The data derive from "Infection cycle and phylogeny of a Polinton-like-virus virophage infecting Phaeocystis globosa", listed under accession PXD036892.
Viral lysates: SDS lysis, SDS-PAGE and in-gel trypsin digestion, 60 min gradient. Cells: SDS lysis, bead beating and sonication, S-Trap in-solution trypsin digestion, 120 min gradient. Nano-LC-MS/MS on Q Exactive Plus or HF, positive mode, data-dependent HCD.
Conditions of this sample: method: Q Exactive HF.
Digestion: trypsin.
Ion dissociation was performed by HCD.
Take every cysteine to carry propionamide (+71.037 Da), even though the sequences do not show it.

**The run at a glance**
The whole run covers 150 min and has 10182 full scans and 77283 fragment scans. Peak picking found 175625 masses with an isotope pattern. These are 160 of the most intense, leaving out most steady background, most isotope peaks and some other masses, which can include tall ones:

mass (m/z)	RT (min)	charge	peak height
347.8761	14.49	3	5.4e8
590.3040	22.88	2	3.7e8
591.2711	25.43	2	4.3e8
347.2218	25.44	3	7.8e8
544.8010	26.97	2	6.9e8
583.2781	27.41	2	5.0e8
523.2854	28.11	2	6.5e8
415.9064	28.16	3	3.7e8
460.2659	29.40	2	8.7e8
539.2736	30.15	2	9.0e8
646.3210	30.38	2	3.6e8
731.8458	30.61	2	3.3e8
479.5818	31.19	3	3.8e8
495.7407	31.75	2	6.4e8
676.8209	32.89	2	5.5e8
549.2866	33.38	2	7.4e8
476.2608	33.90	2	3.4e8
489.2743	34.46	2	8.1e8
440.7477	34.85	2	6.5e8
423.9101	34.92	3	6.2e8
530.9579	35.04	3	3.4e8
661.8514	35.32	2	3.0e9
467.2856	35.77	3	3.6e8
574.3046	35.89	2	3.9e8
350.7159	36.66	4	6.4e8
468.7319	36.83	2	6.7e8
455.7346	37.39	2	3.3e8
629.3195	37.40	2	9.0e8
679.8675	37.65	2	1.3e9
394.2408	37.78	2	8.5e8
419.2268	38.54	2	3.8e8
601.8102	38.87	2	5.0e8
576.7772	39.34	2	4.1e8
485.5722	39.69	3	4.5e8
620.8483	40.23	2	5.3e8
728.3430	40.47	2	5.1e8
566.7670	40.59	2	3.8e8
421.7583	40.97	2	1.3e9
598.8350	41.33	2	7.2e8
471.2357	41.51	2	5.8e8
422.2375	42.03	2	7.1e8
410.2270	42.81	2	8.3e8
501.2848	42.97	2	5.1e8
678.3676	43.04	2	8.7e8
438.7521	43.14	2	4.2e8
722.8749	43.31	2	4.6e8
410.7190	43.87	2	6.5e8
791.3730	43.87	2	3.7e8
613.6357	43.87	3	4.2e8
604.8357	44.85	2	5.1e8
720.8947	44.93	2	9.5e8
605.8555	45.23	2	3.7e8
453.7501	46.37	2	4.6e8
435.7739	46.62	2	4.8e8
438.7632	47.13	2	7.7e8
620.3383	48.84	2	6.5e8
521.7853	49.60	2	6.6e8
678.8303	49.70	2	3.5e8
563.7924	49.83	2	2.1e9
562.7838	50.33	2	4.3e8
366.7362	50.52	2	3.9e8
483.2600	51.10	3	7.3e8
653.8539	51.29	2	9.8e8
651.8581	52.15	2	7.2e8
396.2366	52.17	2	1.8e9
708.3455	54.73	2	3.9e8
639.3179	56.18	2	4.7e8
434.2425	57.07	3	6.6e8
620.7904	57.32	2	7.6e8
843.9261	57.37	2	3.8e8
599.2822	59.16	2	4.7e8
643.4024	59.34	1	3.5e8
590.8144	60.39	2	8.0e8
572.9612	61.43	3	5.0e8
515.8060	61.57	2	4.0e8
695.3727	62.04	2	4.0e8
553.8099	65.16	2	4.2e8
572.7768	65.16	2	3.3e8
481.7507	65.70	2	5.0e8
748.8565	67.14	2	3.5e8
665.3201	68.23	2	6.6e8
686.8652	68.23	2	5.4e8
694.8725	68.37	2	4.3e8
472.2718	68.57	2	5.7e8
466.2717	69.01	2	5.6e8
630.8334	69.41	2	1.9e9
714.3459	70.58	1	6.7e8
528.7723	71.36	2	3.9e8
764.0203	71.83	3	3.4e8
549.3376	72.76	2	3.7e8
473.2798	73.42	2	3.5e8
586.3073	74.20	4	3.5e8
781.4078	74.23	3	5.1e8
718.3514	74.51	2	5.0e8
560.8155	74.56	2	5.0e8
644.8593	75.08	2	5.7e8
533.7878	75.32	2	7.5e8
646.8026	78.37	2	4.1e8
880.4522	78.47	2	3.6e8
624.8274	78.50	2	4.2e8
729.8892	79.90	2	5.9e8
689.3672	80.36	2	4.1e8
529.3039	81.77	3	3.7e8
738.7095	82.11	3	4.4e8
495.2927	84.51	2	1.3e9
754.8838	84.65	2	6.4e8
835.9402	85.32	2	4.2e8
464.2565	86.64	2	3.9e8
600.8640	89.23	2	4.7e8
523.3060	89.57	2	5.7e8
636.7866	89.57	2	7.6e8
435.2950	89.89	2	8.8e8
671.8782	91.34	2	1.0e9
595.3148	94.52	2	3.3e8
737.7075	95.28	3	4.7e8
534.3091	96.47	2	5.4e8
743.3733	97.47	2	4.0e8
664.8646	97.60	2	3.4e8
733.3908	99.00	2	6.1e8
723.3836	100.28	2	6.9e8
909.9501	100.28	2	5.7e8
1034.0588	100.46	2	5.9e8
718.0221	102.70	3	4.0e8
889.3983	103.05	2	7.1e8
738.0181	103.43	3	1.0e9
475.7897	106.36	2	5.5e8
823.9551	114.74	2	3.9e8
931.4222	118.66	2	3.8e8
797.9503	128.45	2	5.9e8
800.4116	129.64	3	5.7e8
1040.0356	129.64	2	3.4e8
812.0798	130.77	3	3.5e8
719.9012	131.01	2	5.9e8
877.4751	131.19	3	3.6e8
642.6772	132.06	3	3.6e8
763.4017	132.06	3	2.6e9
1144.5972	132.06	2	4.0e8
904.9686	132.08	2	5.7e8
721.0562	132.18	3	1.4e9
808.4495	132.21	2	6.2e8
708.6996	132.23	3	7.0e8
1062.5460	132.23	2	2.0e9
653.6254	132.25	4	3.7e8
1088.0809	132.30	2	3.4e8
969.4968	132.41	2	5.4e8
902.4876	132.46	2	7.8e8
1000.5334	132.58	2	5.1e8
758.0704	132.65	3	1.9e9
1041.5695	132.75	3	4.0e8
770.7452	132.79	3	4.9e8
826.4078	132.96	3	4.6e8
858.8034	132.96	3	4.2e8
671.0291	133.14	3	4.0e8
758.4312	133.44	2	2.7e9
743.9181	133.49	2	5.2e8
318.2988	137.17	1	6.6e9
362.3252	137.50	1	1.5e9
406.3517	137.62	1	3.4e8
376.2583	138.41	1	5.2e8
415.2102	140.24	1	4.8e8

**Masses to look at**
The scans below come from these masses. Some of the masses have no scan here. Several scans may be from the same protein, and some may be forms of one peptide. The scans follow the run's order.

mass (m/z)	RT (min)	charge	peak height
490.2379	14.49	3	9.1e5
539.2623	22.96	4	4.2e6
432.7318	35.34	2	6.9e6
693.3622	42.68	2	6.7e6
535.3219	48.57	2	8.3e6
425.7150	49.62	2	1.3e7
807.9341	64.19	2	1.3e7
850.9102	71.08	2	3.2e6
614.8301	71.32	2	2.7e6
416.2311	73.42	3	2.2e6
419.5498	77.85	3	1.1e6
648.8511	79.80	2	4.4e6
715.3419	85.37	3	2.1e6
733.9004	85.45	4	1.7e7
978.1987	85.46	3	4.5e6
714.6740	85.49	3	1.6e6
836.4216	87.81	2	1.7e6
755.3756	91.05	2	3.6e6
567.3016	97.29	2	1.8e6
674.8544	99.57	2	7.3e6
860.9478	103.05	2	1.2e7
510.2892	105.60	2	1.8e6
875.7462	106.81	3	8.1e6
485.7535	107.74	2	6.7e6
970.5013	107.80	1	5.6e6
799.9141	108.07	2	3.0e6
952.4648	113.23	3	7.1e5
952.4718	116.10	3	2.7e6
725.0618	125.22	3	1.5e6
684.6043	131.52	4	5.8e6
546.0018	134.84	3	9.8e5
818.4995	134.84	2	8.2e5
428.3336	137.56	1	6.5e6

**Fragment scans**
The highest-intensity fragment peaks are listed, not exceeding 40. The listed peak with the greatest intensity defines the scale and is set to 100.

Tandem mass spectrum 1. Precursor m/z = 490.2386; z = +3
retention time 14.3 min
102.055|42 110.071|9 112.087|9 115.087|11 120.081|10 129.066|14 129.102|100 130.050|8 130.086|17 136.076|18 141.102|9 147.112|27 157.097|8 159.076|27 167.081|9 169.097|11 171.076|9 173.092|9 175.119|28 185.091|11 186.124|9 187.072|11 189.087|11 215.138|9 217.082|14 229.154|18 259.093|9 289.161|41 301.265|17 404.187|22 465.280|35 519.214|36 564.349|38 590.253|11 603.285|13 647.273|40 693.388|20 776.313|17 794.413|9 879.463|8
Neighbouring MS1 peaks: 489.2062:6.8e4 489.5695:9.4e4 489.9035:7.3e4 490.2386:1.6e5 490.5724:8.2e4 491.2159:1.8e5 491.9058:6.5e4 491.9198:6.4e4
Peak identities: 102.06 imm E; 112.09 imm R-NH3; 175.12 y1+; 289.16 y3+; 404.19 y4+; 465.28 b5+; 519.21 y5+; 564.35 b6+; 590.25 y6+; 647.27 y7+; 693.39 b7+; 776.31 y8+
Hits:
- KPAPAVEEGADDGGR | 99%

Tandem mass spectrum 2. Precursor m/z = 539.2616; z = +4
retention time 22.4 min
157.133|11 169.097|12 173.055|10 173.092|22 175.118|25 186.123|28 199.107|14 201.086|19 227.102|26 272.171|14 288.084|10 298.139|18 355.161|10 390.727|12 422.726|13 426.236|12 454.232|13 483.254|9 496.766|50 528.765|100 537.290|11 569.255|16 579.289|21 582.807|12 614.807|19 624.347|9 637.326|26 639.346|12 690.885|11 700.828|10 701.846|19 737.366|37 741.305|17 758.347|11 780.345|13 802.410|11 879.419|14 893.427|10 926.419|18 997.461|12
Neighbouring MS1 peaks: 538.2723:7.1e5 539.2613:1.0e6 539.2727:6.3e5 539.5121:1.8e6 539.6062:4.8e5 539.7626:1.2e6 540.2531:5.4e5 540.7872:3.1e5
Peak identities: 175.12 y1+; 272.17 y2+; 298.14 int(PEA); 355.16 int(PEAG); 390.73 y7-CH4SO++; 422.73 y7++; 426.24 b4+; 496.77 y9-CH4SO++; 528.77 y9++; 579.29 y10++; 582.81 y11-CH4SO++; 614.81 y11++; 624.35 y6-CH4SO+; 700.83 y13++; 926.42 b10+; 997.46 b11+
Hits:
- AKPEAGAEGDATPDRPAM(+15.99)TPR | 90%

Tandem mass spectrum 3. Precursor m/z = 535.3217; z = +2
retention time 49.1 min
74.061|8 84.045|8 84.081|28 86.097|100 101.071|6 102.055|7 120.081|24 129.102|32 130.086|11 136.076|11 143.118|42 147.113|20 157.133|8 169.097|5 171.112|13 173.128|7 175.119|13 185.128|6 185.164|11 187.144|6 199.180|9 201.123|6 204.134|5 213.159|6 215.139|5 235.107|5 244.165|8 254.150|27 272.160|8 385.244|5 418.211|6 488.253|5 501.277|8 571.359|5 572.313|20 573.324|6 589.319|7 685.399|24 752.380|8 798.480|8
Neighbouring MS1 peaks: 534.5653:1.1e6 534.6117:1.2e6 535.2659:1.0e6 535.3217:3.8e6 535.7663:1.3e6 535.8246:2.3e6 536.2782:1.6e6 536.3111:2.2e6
Peak identities: 74.06 imm T; 84.05 imm Q-NH3; 86.10 imm L/I; 101.07 imm Q; 157.13 int(IA-CO); 175.12 y1+; 185.13 int(IA); 187.14 int(TI-CO); 215.14 int(TI); 244.17 a3+; 254.15 b3-H2O+; 272.16 b3+; 385.24 b4+; 501.28 y4+; 572.31 y5+; 685.40 y6+; 798.48 y7+
Hits:
- GTIIIATPQR | 98%

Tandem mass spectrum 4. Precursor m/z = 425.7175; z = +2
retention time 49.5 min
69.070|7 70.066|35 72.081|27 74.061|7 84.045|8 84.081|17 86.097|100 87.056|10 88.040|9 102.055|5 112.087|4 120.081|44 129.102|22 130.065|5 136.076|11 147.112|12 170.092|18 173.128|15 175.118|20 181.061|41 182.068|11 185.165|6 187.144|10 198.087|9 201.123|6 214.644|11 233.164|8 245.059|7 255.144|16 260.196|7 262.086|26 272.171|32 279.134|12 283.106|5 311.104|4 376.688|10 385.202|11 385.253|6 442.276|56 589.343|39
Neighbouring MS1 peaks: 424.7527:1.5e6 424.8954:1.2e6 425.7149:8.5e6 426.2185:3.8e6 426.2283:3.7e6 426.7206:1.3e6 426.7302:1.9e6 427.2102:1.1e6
Peak identities: 70.07 imm P; 86.10 imm L/I; 87.06 a1+; 112.09 imm R-NH3; 120.08 imm F; 175.12 y1+; 198.09 b2-CH4SO+; 245.06 b2-NH3+; 255.14 y2-NH3+; 262.09 b2+; 272.17 y2+; 385.25 y3+; 442.28 y4+; 589.34 y5+
Hits:
- NM(+15.99)FGLPR | 85%
- none of these | 15%

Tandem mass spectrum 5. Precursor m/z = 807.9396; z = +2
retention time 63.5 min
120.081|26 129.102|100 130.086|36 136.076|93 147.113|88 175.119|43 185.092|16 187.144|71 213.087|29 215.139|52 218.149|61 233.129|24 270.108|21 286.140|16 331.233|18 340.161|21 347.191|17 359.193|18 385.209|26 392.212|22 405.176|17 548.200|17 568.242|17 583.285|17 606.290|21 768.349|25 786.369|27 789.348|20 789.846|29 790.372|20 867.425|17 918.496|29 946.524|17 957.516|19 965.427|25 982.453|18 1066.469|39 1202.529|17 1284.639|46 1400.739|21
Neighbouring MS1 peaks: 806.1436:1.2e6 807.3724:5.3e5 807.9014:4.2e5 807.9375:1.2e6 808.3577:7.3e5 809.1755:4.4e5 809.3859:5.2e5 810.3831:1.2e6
Peak identities: no ion series assigned
Hits: unidentified

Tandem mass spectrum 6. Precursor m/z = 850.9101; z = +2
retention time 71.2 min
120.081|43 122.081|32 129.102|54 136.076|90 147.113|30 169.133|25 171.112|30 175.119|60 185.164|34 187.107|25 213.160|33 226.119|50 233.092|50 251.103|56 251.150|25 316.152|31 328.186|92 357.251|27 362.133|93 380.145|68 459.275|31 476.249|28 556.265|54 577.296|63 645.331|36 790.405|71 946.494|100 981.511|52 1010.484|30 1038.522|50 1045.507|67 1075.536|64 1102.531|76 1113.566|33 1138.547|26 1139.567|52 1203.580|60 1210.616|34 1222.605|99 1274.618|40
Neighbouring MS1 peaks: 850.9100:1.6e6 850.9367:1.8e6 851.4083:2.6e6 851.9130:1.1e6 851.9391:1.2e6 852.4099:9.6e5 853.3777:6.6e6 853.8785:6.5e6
Peak identities: 120.08 imm F; 129.10 y1-H2O+; 136.08 imm Y; 147.11 y1+; 233.09 b2-H2O+; 251.10 b2+; 316.15 int(SEV); 362.13 b3-H2O+; 380.15 b3+; 476.25 y4+; 577.30 y5+; 790.41 y7+; 946.49 y9+; 1075.54 y10+; 1222.61 y11+
Hits:
- YSEVFEGVNVTNNTK | 99%

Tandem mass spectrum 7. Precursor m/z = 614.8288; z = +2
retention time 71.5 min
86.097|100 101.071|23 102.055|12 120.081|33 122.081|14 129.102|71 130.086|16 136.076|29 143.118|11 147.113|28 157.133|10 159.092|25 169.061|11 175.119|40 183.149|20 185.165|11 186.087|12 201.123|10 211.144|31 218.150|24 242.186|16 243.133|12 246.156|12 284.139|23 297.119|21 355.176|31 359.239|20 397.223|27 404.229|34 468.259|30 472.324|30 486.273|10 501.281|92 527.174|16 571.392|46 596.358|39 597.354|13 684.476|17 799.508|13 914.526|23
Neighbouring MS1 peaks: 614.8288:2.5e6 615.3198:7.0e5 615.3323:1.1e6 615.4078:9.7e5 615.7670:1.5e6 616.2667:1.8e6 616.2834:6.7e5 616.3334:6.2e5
Peak identities: 86.10 imm L/I; 101.07 imm Q; 102.06 a1+; 169.06 b2-H2O+; 175.12 y1+; 246.16 y2+; 297.12 b3-H2O+; 359.24 y3+; 472.32 y4+; 527.17 b5-H2O+; 571.39 y5+; 684.48 y6+; 799.51 y7+; 914.53 y8+
Hits:
- EGQDDIVILAR | 99%

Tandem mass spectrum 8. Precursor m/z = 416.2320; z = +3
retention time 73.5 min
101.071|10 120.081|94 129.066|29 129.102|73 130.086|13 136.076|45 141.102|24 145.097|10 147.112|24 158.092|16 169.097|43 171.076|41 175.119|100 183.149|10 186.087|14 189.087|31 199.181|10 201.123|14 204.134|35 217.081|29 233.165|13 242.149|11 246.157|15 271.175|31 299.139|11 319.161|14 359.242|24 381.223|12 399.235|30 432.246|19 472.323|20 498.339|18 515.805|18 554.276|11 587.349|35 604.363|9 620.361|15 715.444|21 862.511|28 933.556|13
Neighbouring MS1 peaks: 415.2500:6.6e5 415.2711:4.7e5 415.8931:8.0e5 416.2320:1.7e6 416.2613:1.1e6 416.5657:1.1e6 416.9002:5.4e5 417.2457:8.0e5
Peak identities: 120.08 imm F; 129.10 y1-H2O+; 130.09 y1-NH3+; 147.11 y1+; 204.13 y2+; 319.16 y3+; 432.25 y4+; 554.28 b5+; 862.51 y8+
Hits:
- VM(+15.99)HGIFILDGK via the M+1 peak | 80%
- VMH(+15.99)GIFILDGK via the M+1 peak | 10%

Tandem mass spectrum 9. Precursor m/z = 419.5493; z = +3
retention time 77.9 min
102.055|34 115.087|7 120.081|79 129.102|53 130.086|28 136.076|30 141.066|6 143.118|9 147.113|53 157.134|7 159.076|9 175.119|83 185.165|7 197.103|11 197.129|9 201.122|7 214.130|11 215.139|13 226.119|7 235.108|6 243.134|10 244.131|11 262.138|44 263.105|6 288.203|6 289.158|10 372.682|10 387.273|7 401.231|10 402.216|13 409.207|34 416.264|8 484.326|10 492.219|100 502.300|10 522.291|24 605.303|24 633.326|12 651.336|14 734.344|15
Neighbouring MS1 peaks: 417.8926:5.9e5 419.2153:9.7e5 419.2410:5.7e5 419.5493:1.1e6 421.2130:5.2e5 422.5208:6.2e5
Peak identities: 102.06 imm E; 120.08 imm F; 129.10 y1-H2O+; 130.09 y1-NH3+; 136.08 imm Y; 147.11 y1+; 197.10 b2-NH3+; 214.13 b2+; 215.14 int(IE-CO); 243.13 int(IE); 244.13 y2-H2O+; 262.14 y2+; 409.21 y3+; 492.22 b4+; 522.29 y4+; 605.30 b5+; 633.33 y5-H2O+; 651.34 y5+; 734.34 b6+
Hits:
- GRYDIELFDK via the M+1 peak | 99%

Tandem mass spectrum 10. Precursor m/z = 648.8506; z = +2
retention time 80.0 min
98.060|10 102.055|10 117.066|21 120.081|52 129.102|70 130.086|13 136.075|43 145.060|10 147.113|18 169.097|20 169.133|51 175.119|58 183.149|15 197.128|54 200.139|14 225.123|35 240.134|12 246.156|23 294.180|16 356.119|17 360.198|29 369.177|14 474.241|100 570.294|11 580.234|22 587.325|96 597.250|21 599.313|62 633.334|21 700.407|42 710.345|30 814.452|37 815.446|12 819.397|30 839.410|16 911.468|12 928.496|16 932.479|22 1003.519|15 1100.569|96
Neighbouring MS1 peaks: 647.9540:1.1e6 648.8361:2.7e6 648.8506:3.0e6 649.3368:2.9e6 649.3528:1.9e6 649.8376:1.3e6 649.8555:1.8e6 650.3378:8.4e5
Peak identities: 102.06 imm E; 120.08 imm F; 169.13 a2+; 175.12 y1+; 197.13 b2+; 294.18 b3+; 599.31 y11++; 633.33 y5+; 819.40 y7+; 932.48 y8+; 1003.52 y9+; 1100.57 y10+
Hits:
- VPPALGEPVFDR | 99%

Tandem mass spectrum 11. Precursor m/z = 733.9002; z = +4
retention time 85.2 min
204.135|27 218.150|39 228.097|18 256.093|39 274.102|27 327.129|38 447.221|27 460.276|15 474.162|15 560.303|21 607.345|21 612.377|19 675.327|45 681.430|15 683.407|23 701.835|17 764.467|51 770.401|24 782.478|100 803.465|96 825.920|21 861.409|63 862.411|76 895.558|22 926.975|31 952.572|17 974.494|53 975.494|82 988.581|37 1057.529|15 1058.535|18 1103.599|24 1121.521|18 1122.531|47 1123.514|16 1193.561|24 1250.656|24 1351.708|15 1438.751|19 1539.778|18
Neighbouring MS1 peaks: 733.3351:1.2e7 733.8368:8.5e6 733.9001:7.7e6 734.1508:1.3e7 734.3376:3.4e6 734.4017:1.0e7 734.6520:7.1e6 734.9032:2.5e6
Peak identities: 218.15 y2+; 460.28 y4+; 607.35 y5+; 681.43 b7+; 764.47 b8-H2O+; 770.40 y14++; 782.48 b8+; 803.47 y7+; 825.92 y15-NH3++; 895.56 b9+; 926.98 y17++; 952.57 b10+; 988.58 y9+; 1103.60 y10+; 1250.66 y11+; 1351.71 y12+; 1438.75 y13+; 1539.78 y14+
Hits:
- VAVKPVSTIGQGQQTSTFDGKPVFLEAK | 99%
Likely also present: DGTAM(+15.99)LWDLNEGK/2 at m/z 733.33, with 204.14 y2+; 274.10 b3+; 447.22 y4+; 560.30 y5+; 675.33 y6+; 861.41 y7+; 974.49 y8+; 1121.52 y9+

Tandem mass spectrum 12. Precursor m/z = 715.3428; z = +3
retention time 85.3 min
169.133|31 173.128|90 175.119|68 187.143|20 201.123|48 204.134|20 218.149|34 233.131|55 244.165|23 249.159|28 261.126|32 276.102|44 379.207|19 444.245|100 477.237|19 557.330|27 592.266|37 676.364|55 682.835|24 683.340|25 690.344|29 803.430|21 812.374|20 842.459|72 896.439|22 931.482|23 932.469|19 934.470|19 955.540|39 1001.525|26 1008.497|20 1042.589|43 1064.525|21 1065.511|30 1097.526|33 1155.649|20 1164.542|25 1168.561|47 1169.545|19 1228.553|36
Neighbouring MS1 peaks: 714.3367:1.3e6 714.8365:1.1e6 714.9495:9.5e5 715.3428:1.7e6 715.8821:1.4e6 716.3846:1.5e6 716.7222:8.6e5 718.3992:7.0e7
Peak identities: 201.12 y2-NH3+; 218.15 y2+; 676.36 y6+; 690.34 b6+; 803.43 b7+; 931.48 b8+
Hits:
- FGDKLELQESGDM(+15.99)PDVFAK via the M+2 peak | 85%
- none of these | 15%

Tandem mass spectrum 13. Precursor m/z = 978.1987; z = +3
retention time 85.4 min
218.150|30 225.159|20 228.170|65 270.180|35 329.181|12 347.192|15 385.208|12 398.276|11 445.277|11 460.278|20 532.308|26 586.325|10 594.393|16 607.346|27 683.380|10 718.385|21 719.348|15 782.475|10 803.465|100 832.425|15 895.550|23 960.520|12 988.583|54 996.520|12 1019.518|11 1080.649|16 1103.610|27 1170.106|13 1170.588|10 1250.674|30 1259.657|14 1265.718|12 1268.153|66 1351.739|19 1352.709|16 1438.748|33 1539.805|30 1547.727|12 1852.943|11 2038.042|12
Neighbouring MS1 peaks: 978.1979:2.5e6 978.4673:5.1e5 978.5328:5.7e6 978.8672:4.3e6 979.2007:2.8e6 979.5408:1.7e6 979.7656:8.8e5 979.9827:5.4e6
Same neutral mass as scan 11, at another charge and at about the same time. Shared peaks include that scan's y4+, y5+, y7+, y9+, y10+, y11+, y13+ and y14+.
Peak identities: 218.15 y2+; 228.17 int(VK); 270.18 b3+; 329.18 y3-H2O+; 347.19 y3+; 385.21 int(PVST); 398.28 b4+; 460.28 y4+; 532.31 b11-NH3++; 586.33 int(PVFLE); 594.39 b6+; 607.35 y5+; 782.48 b8+; 803.47 y7+; 895.55 b9+; 988.58 y9+; 1019.52 y19++; 1080.65 b11+; 1103.61 y10+; 1170.11 y22++; 1250.67 y11+; 1259.66 y24-NH3++; 1265.72 b13+; 1268.15 y24++; 1351.74 y12+; 1438.75 y13+; 1539.81 y14+; 1852.94 y17+; 2038.04 y19+
Hits:
- VAVKPVSTIGQGQQTSTFDGKPVFLEAK | 99%

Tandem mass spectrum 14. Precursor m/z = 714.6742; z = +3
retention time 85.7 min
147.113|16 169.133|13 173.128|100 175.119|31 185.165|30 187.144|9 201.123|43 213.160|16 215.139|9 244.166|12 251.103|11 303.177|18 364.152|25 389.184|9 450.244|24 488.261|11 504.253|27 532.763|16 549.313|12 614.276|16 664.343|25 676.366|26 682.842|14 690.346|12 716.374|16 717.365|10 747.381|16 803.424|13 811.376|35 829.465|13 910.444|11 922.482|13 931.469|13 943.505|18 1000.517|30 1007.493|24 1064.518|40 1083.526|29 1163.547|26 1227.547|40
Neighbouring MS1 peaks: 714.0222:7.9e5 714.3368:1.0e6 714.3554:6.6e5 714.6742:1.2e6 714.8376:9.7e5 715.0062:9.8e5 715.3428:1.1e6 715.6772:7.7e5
Peak identities: 147.11 y1+; 201.12 y2-NH3+; 676.37 y6+; 690.35 b6+; 803.42 b7+
Hits:
- FGDKLELQESGDM(+15.99)PDVFAK | 60%
- none of these | 40%

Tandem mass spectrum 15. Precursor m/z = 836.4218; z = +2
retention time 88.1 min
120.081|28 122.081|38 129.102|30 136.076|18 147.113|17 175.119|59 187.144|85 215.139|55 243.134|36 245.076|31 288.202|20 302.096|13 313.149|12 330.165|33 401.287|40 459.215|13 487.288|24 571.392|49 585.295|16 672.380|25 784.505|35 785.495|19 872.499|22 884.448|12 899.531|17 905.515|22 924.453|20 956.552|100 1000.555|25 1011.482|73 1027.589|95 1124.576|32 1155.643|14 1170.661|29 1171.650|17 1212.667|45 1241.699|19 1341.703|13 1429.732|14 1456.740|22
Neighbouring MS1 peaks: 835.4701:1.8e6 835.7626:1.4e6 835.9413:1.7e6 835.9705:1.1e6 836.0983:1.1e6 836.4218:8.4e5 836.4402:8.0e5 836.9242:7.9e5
Peak identities: no ion series assigned
Hits: no confident match
Seems to contain ions of: TLDEGQAGDNVGILIR/2 at m/z 835.94, with 175.12 y1+; 215.14 b2+; 288.20 y2+; 330.17 b3+; 401.29 y3+; 571.39 y5+; 784.51 y7+; 899.53 y8+; 956.55 y9+; 1027.59 y10+; 1155.64 y11+; 1212.67 y12+; 1456.74 y14+

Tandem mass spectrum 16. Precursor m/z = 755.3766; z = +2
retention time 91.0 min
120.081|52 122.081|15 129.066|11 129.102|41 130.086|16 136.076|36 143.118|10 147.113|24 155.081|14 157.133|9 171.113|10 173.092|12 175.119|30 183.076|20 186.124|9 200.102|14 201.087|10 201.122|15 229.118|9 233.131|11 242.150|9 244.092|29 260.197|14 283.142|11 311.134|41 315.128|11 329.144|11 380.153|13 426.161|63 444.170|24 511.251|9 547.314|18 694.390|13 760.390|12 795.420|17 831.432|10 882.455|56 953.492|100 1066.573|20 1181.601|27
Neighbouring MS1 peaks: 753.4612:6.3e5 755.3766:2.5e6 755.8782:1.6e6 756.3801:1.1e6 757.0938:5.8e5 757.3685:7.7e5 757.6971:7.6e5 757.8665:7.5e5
Peak identities: 120.08 imm F; 129.10 y1-H2O+; 130.09 y1-NH3+; 147.11 y1+; 173.09 a2+; 183.08 b2-H2O+; 200.10 int(AQ); 201.09 b2+; 201.12 int(DI-CO); 229.12 int(DI); 244.09 int(QD); 260.20 y2+; 311.13 b3-H2O+; 315.13 int(AQD); 329.14 b3+; 426.16 b4-H2O+; 444.17 b4+; 547.31 y5+; 795.42 y7+; 882.46 y8+; 953.49 y9+; 1066.57 y10+; 1181.60 y11+
Hits:
- EAQDIASTFSAEIK | 99%

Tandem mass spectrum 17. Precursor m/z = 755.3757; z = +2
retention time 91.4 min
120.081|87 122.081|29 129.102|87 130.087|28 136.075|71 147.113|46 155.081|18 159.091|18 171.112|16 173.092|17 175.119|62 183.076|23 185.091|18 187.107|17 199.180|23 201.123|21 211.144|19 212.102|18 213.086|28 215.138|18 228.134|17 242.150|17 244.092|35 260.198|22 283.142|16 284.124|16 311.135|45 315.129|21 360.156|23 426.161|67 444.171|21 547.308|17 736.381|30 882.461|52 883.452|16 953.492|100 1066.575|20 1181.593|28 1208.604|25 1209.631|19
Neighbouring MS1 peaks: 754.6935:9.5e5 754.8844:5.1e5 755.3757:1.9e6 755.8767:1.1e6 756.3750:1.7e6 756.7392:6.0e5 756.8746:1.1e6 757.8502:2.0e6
Same precursor as scan 16 and at about the same time. Shared peaks include scan 16's b4+, y1+, y2+, y5+, y8+, y9+, y10+ and y11+.
Peak identities: 120.08 imm F; 129.10 y1-H2O+; 130.09 y1-NH3+; 147.11 y1+; 173.09 a2+; 183.08 b2-H2O+; 244.09 int(QD); 260.20 y2+; 311.14 b3-H2O+; 315.13 int(AQD); 426.16 b4-H2O+; 444.17 b4+; 547.31 y5+; 882.46 y8+; 953.49 y9+; 1066.58 y10+; 1181.59 y11+
Hits:
- EAQDIASTFSAEIK | 99%

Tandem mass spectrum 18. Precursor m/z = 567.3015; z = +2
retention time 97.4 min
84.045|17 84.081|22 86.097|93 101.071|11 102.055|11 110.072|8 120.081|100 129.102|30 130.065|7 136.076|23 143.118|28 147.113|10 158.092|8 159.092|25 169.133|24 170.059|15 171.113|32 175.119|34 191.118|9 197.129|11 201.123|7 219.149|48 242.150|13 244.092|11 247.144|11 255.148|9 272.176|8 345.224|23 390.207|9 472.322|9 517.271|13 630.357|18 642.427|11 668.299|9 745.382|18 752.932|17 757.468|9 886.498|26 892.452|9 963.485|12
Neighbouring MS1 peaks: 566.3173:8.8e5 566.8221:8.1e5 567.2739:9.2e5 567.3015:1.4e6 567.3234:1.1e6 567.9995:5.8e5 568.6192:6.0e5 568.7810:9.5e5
Peak identities: 86.10 imm L/I; 120.08 imm F; 143.12 a2+; 158.09 y1-NH3+; 171.11 b2+; 175.12 y1+; 242.15 b3+; 345.22 y3+; 517.27 y5+; 630.36 y6+; 745.38 y7+; 892.45 y8+; 963.49 y9+
Hits:
- VAAFDLGDLGR | 99%

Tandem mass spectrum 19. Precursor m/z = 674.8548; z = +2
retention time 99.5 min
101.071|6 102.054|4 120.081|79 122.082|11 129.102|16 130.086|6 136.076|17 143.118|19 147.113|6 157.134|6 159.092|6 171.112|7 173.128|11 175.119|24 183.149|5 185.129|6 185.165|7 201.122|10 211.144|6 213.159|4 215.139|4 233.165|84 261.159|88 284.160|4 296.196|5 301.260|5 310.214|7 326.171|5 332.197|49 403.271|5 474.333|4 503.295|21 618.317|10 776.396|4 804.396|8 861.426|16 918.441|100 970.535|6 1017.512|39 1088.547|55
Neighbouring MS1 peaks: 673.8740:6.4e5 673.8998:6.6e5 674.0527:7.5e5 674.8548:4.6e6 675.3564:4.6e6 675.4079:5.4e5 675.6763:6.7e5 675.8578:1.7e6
Peak identities: 120.08 imm F; 143.12 int(AV-CO); 157.13 int(LA-CO); 159.09 imm W; 171.11 int(AV); 175.12 y1+; 185.13 int(LA); 215.14 int(TI); 233.17 a2+; 261.16 b2+; 332.20 b3+; 503.30 y4+; 618.32 y5+; 804.40 y6+; 861.43 y7+; 918.44 y8+; 1017.51 y9+; 1088.55 y10+
Hits:
- FLAVGGWDNTIR | 99%

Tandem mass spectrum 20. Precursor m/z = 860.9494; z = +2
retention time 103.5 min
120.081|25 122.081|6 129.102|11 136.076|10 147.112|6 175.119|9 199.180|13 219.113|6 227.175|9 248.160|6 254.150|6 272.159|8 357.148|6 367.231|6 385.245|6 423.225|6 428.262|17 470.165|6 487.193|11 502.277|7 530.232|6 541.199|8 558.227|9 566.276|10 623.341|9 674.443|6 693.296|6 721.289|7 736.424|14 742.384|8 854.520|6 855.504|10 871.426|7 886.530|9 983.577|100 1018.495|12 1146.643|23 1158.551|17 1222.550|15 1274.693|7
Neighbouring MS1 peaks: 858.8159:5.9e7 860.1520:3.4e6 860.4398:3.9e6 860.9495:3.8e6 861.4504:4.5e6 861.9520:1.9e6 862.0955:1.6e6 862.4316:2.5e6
Peak identities: 120.08 imm F; 175.12 y1+; 199.18 a2+; 227.18 b2+; 254.15 int(PVG); 272.16 int(LSA); 367.23 b4-H2O+; 385.25 b4+; 428.26 y4+; 742.38 y7+; 871.43 y8+; 1018.50 y9+; 1158.55 y11-CH4SO+; 1222.55 y11+
Hits:
- ILSALGM(+15.99)FEENAPVGR via the M+1 peak | 90%

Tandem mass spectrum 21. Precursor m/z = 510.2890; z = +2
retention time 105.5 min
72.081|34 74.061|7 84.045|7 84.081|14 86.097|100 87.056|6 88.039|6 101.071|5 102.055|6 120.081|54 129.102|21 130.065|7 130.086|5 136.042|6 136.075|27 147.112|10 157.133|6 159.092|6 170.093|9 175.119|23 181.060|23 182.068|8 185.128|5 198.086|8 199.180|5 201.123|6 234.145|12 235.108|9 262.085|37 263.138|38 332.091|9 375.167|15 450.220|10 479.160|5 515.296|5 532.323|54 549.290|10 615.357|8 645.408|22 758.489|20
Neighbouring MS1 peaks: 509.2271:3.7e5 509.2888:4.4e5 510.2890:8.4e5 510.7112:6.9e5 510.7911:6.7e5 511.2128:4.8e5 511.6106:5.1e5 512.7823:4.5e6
Peak identities: 86.10 imm L/I; 87.06 a1+; 120.08 imm F; 175.12 y1+; 198.09 b2-CH4SO+; 262.09 b2+; 375.17 b3+; 515.30 y4-NH3+; 532.32 y4+; 645.41 y5+; 758.49 y6+
Hits:
- NM(+15.99)LLPFIR | 99%

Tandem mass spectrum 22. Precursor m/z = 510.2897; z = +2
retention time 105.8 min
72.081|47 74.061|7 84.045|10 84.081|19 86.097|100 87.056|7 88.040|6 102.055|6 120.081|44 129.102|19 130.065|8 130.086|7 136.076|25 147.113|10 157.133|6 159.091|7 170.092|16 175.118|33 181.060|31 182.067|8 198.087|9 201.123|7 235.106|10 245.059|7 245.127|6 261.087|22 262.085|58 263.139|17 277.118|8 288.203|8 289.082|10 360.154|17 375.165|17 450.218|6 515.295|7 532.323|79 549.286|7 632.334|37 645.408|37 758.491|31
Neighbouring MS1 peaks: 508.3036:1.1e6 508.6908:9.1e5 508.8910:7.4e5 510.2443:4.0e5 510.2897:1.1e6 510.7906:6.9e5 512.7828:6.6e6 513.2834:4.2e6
The same precursor as scan 21 and at about the same time. Shared peaks include scan 21's b2+, b3+, y1+, y4+, y5+ and y6+.
Peak identities: 86.10 imm L/I; 87.06 a1+; 120.08 imm F; 175.12 y1+; 198.09 b2-CH4SO+; 245.06 b2-NH3+; 245.13 int(PF); 262.09 b2+; 288.20 y2+; 375.17 b3+; 515.30 y4-NH3+; 532.32 y4+; 645.41 y5+; 758.49 y6+
Hits:
- NM(+15.99)LLPFIR | 99%

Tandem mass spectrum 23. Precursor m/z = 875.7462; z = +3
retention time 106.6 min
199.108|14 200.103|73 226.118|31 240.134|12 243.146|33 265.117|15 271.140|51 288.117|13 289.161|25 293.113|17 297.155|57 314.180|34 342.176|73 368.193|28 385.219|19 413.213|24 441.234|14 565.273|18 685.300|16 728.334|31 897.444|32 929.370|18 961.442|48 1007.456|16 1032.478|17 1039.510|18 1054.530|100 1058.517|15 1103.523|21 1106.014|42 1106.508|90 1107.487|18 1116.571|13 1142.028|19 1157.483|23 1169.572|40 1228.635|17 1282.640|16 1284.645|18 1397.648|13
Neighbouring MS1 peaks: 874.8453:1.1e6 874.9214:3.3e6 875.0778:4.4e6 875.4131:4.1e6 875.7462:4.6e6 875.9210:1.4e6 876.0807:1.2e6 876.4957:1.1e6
Peak identities: no ion series assigned
Hits: not identified

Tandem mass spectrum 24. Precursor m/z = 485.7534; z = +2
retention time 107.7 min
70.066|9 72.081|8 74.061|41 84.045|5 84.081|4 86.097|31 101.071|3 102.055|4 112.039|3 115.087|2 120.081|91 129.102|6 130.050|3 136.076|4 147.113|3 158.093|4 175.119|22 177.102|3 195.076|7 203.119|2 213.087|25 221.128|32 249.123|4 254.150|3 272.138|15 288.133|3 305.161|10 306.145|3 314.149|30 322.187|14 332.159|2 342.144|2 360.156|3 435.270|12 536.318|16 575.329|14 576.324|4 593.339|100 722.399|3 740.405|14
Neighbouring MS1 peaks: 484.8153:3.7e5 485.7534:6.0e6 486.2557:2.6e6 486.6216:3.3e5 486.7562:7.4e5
Peak identities: 74.06 imm T; 86.10 imm L/I; 102.06 a1+; 120.08 imm F; 130.05 b1+; 158.09 y1-NH3+; 175.12 y1+; 213.09 b2-H2O+; 221.13 int(TF-CO); 249.12 int(TF); 288.13 int(TFG-H2O); 305.16 y2-NH3+; 306.15 int(TFG); 322.19 y2+; 360.16 b3-H2O+; 435.27 y3+; 536.32 y4+; 575.33 y5-H2O+; 593.34 y5+; 722.40 y6-H2O+; 740.41 y6+
Hits:
- (+42.01)-STFGTIFR | 99%

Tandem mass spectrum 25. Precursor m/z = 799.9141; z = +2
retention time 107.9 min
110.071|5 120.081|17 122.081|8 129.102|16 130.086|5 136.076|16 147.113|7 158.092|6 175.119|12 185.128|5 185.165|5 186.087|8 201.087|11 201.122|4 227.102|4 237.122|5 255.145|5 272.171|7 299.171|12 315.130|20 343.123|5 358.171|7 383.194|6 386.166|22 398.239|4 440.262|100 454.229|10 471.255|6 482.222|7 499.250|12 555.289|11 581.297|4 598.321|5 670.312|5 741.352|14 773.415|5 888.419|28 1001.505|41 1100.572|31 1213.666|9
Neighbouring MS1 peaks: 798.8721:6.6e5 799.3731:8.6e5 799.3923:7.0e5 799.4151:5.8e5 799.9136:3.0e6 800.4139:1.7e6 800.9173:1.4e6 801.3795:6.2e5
Peak identities: 120.08 imm F; 158.09 y1-NH3+; 175.12 y1+; 185.13 int(AL); 186.09 int(NA); 201.09 b2+; 255.15 y2-NH3+; 272.17 y2+; 299.17 int(NAL); 315.13 b3+; 358.17 a4+; 386.17 b4+; 398.24 int(NALV); 440.26 y4+; 471.26 a5+; 482.22 b5-NH3+; 499.25 b5+; 555.29 y5+; 581.30 b6-NH3+; 598.32 b6+; 670.31 y6+; 741.35 y7+; 888.42 y8+; 1001.51 y9+; 1100.57 y10+; 1213.67 y11+
Hits:
- AENALVLFADDPAPR | 99%

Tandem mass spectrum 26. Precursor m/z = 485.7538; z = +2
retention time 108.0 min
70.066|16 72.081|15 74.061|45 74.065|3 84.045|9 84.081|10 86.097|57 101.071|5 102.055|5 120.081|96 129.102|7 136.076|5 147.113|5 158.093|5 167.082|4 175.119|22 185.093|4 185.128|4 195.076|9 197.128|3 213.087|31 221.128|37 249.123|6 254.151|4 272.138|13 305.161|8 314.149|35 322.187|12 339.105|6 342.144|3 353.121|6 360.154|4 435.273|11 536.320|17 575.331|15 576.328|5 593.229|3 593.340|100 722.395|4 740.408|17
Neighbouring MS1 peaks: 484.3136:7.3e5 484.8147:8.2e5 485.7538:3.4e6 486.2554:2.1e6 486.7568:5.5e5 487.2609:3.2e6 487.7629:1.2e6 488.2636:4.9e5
Same precursor as scan 24 and at about the same time. The peaks in common include that scan's y1+, y2+, y3+, y4+, y5+ and y6+.
Peak identities: 74.06 imm T; 86.10 imm L/I; 102.06 a1+; 120.08 imm F; 158.09 y1-NH3+; 175.12 y1+; 213.09 b2-H2O+; 221.13 int(TF-CO); 249.12 int(TF); 305.16 y2-NH3+; 322.19 y2+; 360.15 b3-H2O+; 435.27 y3+; 536.32 y4+; 575.33 y5-H2O+; 593.34 y5+; 722.40 y6-H2O+; 740.41 y6+
Hits:
- (+42.01)-STFGTIFR | 99%

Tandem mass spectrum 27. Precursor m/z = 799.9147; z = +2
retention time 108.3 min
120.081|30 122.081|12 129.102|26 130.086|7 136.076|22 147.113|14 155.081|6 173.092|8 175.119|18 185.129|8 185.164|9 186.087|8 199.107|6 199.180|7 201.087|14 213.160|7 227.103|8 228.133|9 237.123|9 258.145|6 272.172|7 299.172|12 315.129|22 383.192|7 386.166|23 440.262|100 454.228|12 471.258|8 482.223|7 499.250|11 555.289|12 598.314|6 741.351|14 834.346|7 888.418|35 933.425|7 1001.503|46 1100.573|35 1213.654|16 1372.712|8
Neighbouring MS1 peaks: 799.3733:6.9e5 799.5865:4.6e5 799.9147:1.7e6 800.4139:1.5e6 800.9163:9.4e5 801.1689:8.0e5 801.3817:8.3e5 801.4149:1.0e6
Same precursor as scan 25 and at about the same time. The peaks in common include scan 25's y2+, y4+, y5+, y7+, y8+, y9+, y10+ and y11+.
Peak identities: 120.08 imm F; 173.09 a2+; 175.12 y1+; 185.13 int(AL); 185.16 int(LV-CO); 186.09 int(NA); 201.09 b2+; 213.16 int(LV); 272.17 y2+; 299.17 int(NAL); 315.13 b3+; 386.17 b4+; 440.26 y4+; 471.26 a5+; 482.22 b5-NH3+; 499.25 b5+; 555.29 y5+; 598.31 b6+; 741.35 y7+; 888.42 y8+; 1001.50 y9+; 1100.57 y10+; 1213.65 y11+
Hits:
- AENALVLFADDPAPR | 99%

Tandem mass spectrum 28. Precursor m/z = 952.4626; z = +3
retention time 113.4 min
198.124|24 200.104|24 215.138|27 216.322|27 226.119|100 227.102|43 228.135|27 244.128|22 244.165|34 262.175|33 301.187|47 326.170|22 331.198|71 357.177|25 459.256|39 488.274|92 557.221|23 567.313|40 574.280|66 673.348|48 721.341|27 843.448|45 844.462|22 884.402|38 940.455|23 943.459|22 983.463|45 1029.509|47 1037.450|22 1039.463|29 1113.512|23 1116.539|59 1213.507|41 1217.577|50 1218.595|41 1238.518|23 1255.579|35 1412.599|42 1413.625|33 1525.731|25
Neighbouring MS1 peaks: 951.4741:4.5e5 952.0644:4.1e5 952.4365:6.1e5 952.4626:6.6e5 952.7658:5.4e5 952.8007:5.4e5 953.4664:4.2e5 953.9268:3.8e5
Peak identities: 198.12 int(PQ-CO); 200.10 int(AQ); 215.14 int(LT); 226.12 int(PQ); 331.20 y3+; 357.18 int(QEV); 459.26 y5+; 567.31 b5+; 574.28 y6+; 673.35 y7+; 843.45 y9+; 884.40 b8+; 983.46 b9+; 1029.51 y11+; 1116.54 y12+; 1213.51 b11+; 1217.58 y13+; 1412.60 b13+; 1525.73 b14+
Hits:
- LPQEVSDDVDDAQLLTSGEGIVN(+0.98)GAPSK | 98%

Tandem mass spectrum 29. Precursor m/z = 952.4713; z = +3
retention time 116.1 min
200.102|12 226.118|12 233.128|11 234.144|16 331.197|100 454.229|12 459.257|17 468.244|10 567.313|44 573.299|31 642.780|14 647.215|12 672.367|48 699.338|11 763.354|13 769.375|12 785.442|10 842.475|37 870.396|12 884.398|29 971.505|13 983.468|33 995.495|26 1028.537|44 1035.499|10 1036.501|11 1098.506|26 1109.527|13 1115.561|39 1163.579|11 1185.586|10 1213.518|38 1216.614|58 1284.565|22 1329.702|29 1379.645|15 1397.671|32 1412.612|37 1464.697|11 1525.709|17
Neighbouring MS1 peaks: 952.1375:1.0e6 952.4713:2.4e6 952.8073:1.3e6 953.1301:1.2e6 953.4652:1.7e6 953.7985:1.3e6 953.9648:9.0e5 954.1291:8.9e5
Peak identities: 200.10 int(AQ); 226.12 int(PQ); 234.14 y2+; 331.20 y3+; 454.23 int(PQEV); 459.26 y5+; 468.24 b4+; 567.31 b5+; 573.30 y6+; 672.37 y7+; 769.38 b7+; 785.44 y8+; 842.48 y9+; 884.40 b8+; 971.51 y10+; 983.47 b9+; 1028.54 y11+; 1098.51 b10+; 1115.56 y12+; 1213.52 b11+; 1216.61 y13+; 1284.57 b12+; 1329.70 y14+; 1412.61 b13+; 1525.71 b14+
Hits:
- LPQEVSDDVDDAQLLTSGEGIVNGAPSK via the M+1 peak | 90%
- PLQEVSDDVDDAQLLTSGEGIVNGAPSK via the M+1 peak | 5%

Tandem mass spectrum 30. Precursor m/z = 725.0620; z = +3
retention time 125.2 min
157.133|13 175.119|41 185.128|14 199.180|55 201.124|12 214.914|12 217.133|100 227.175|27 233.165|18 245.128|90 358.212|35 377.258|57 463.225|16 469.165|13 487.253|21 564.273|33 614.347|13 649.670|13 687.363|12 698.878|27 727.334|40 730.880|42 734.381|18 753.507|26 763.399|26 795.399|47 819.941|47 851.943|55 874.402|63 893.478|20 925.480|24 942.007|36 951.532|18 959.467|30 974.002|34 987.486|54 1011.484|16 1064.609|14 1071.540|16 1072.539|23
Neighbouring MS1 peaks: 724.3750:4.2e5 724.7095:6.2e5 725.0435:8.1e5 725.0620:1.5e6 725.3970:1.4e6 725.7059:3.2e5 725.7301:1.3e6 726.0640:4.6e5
Peak identities: 175.12 y1+; 199.18 a2+; 227.18 b2+; 377.26 y6++; 753.51 y6+
Hits:
- LLPFLETMATADDVRPLIR via the M+2 peak | 35%
- none of these | 65%

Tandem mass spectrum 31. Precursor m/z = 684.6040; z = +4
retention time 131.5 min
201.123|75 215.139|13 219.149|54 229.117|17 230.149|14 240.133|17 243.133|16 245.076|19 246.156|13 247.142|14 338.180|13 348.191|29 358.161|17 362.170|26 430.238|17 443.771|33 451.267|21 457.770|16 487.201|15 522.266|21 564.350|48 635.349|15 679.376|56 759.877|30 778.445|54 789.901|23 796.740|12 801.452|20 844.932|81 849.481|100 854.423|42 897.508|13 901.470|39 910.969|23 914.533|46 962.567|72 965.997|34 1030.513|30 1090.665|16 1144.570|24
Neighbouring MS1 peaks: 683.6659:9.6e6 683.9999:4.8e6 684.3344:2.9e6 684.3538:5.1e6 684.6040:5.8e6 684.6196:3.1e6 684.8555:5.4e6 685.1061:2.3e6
Peak identities: 245.08 b2+; 358.16 b3+; 487.20 b4+; 759.88 b13-NH3++; 789.90 y13++; 854.42 y14++; 901.47 b15-H2O++; 910.97 y15++; 966.00 b16-H2O++
Hits:
- EDLELLQALEMHLRQEAPPLCGR via the M+3 peak | 80%
- none of these | 20%

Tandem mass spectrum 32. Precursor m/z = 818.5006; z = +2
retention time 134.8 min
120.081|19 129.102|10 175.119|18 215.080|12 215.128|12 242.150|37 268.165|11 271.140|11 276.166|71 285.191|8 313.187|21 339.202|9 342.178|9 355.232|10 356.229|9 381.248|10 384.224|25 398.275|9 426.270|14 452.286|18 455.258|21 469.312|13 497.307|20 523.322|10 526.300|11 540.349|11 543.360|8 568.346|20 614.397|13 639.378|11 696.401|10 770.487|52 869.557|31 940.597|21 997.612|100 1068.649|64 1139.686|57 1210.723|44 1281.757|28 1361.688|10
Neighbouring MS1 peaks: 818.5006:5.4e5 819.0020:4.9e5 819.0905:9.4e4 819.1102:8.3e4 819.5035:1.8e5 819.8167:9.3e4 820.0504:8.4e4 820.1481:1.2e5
Peak identities: 175.12 y1+; 242.15 b3+; 271.14 int(AAAG); 355.23 b4+; 398.28 a5+; 426.27 b5+; 469.31 a6+; 497.31 b6+; 540.35 a7+; 543.36 y5+; 568.35 b7+; 614.40 y6+; 639.38 b8+; 696.40 b9+; 770.49 y8+; 869.56 y9+; 940.60 y10+; 997.61 y11+; 1068.65 y12+; 1139.69 y13+; 1210.72 y14+; 1281.76 y15+
Hits:
- GALLAAAAGAVGVALLAAR | 99%

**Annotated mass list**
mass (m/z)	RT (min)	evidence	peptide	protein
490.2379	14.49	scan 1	KPAPAVEEGADDGGR	FHA domain-containing protein (A0A7S0HCU6)
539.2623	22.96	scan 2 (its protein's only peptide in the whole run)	AKPEAGAEGDATPDRPAM(+15.99)TPR	FCP1 homology domain-containing protein (A0A7S0EQG2) (rests on one peptide)
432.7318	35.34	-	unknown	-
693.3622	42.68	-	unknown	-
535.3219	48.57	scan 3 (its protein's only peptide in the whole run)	GTIIIATPQR	Helicase ATP-binding domain-containing protein (A0A7S0F0X3) (rests on one peptide)
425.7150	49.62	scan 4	NM(+15.99)FGLPR	DCD domain-containing protein (A0A7S0EU48)
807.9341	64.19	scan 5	unknown	-
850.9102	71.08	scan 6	YSEVFEGVNVTNNTK	non-specific serine/threonine protein kinase (A0A7S0F5I5)
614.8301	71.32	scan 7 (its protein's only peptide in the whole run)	EGQDDIVILAR	Carboxyvinyl-carboxyphosphonate phosphorylmutase (A0A7S0H967) (rests on one peptide)
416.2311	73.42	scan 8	VM(+15.99)HGIFILDGK via the M+1 peak (site uncertain)	DCD domain-containing protein (A0A7S0EU48)
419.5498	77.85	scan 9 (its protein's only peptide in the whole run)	GRYDIELFDK via the M+1 peak	FACT complex subunit SSRP1 (A0A7S0E5U4) (rests on one peptide)
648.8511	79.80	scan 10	VPPALGEPVFDR	Chorismate synthase (A0A7S0NGB0)
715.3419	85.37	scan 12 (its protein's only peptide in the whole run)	FGDKLELQESGDM(+15.99)PDVFAK via the M+2 peak	FACT complex subunit SSRP1 (A0A7S0E5U4) (rests on one peptide)
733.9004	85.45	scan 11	VAVKPVSTIGQGQQTSTFDGKPVFLEAK	Chorismate synthase (A0A7S0NGB0)
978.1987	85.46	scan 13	VAVKPVSTIGQGQQTSTFDGKPVFLEAK	Chorismate synthase (A0A7S0NGB0)
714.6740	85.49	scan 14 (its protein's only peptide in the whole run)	FGDKLELQESGDM(+15.99)PDVFAK (uncertain)	FACT complex subunit SSRP1 (A0A7S0E5U4), if the peptide is right (rests on one peptide)
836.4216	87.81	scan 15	unknown	-
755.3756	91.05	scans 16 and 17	EAQDIASTFSAEIK	Methenyltetrahydrofolate cyclohydrolase (A0A7S0F588)
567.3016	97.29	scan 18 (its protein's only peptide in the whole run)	VAAFDLGDLGR	acetate--CoA ligase (A0A7S0I3X3) (rests on one peptide)
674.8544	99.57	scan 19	FLAVGGWDNTIR	DNA damage-binding protein 1 (A0A7S0DXL6)
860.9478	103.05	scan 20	ILSALGM(+15.99)FEENAPVGR via the M+1 peak	Methenyltetrahydrofolate cyclohydrolase (A0A7S0F588)
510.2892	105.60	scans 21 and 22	NM(+15.99)LLPFIR	FHA domain-containing protein (A0A7S0HCU6)
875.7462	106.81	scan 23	unknown	-
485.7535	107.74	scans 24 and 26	(+42.01)-STFGTIFR	Chorismate synthase (A0A7S0NGB0)
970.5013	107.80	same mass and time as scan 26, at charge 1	(+42.01)-STFGTIFR	Chorismate synthase (A0A7S0NGB0)
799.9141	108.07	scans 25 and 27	AENALVLFADDPAPR	DNA damage-binding protein 1 (A0A7S0DXL6)
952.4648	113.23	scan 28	LPQEVSDDVDDAQLLTSGEGIVN(+0.98)GAPSK	DNA damage-binding protein 1 (A0A7S0DXL6)
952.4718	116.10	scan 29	LPQEVSDDVDDAQLLTSGEGIVNGAPSK via the M+1 peak	DNA damage-binding protein 1 (A0A7S0DXL6)
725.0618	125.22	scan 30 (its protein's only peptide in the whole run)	LLPFLETMATADDVRPLIR via the M+2 peak (only a guess)	FCP1 homology domain-containing protein (A0A7S0EQG2), if the peptide is right (rests on one peptide)
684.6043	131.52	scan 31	EDLELLQALEMHLRQEAPPLCGR via the M+3 peak (uncertain)	DNA damage-binding protein 1 (A0A7S0DXL6), if the peptide is right
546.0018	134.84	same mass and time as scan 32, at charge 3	GALLAAAAGAVGVALLAAR	Methenyltetrahydrofolate cyclohydrolase (A0A7S0F588)
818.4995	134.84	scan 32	GALLAAAAGAVGVALLAAR	Methenyltetrahydrofolate cyclohydrolase (A0A7S0F588)
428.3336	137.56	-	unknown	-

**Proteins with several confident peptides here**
- Scans 1, 21 and 22: 2 peptides of FHA domain-containing protein (PANT1444_LOCUS1721, A0A7S0HCU6, Phaeocystis antarctica). These scans cover residues 337-359 of its 423 residues.
- Scans 4 and 8: 2 peptides of DCD domain-containing protein (PANT1444_LOCUS12417, A0A7S0EU48, Phaeocystis antarctica). These scans cover residues 43-49 and 73-83 of its 173 residues.
- Scans 9 and 12: 2 peptides of FACT complex subunit SSRP1 (PANT1444_LOCUS3342, A0A7S0E5U4, Phaeocystis antarctica). These scans cover residues 242-251 and 328-346 of its 624 residues. Scan 14 may belong here too.
- Scans 10, 11, 13, 24 and 26: 3 peptides of Chorismate synthase (PANT1444_LOCUS21661, A0A7S0NGB0, Phaeocystis antarctica). These scans cover residues 2-9, 311-322 and 395-422 of its 495 residues.
- Scans 16, 17, 20 and 32: 3 peptides of Methenyltetrahydrofolate cyclohydrolase (PANT1444_LOCUS16719, A0A7S0F588, Phaeocystis antarctica). These scans cover residues 17-30, 164-179 and 326-344 of its 349 residues.
- Scans 19, 25, 27, 28 and 29: 3 peptides of DNA damage-binding protein 1 (PANT1444_LOCUS1173, A0A7S0DXL6, Phaeocystis antarctica). These scans cover residues 11-22, 414-428 and 455-482 of its 610 residues. Scan 31 may belong here too.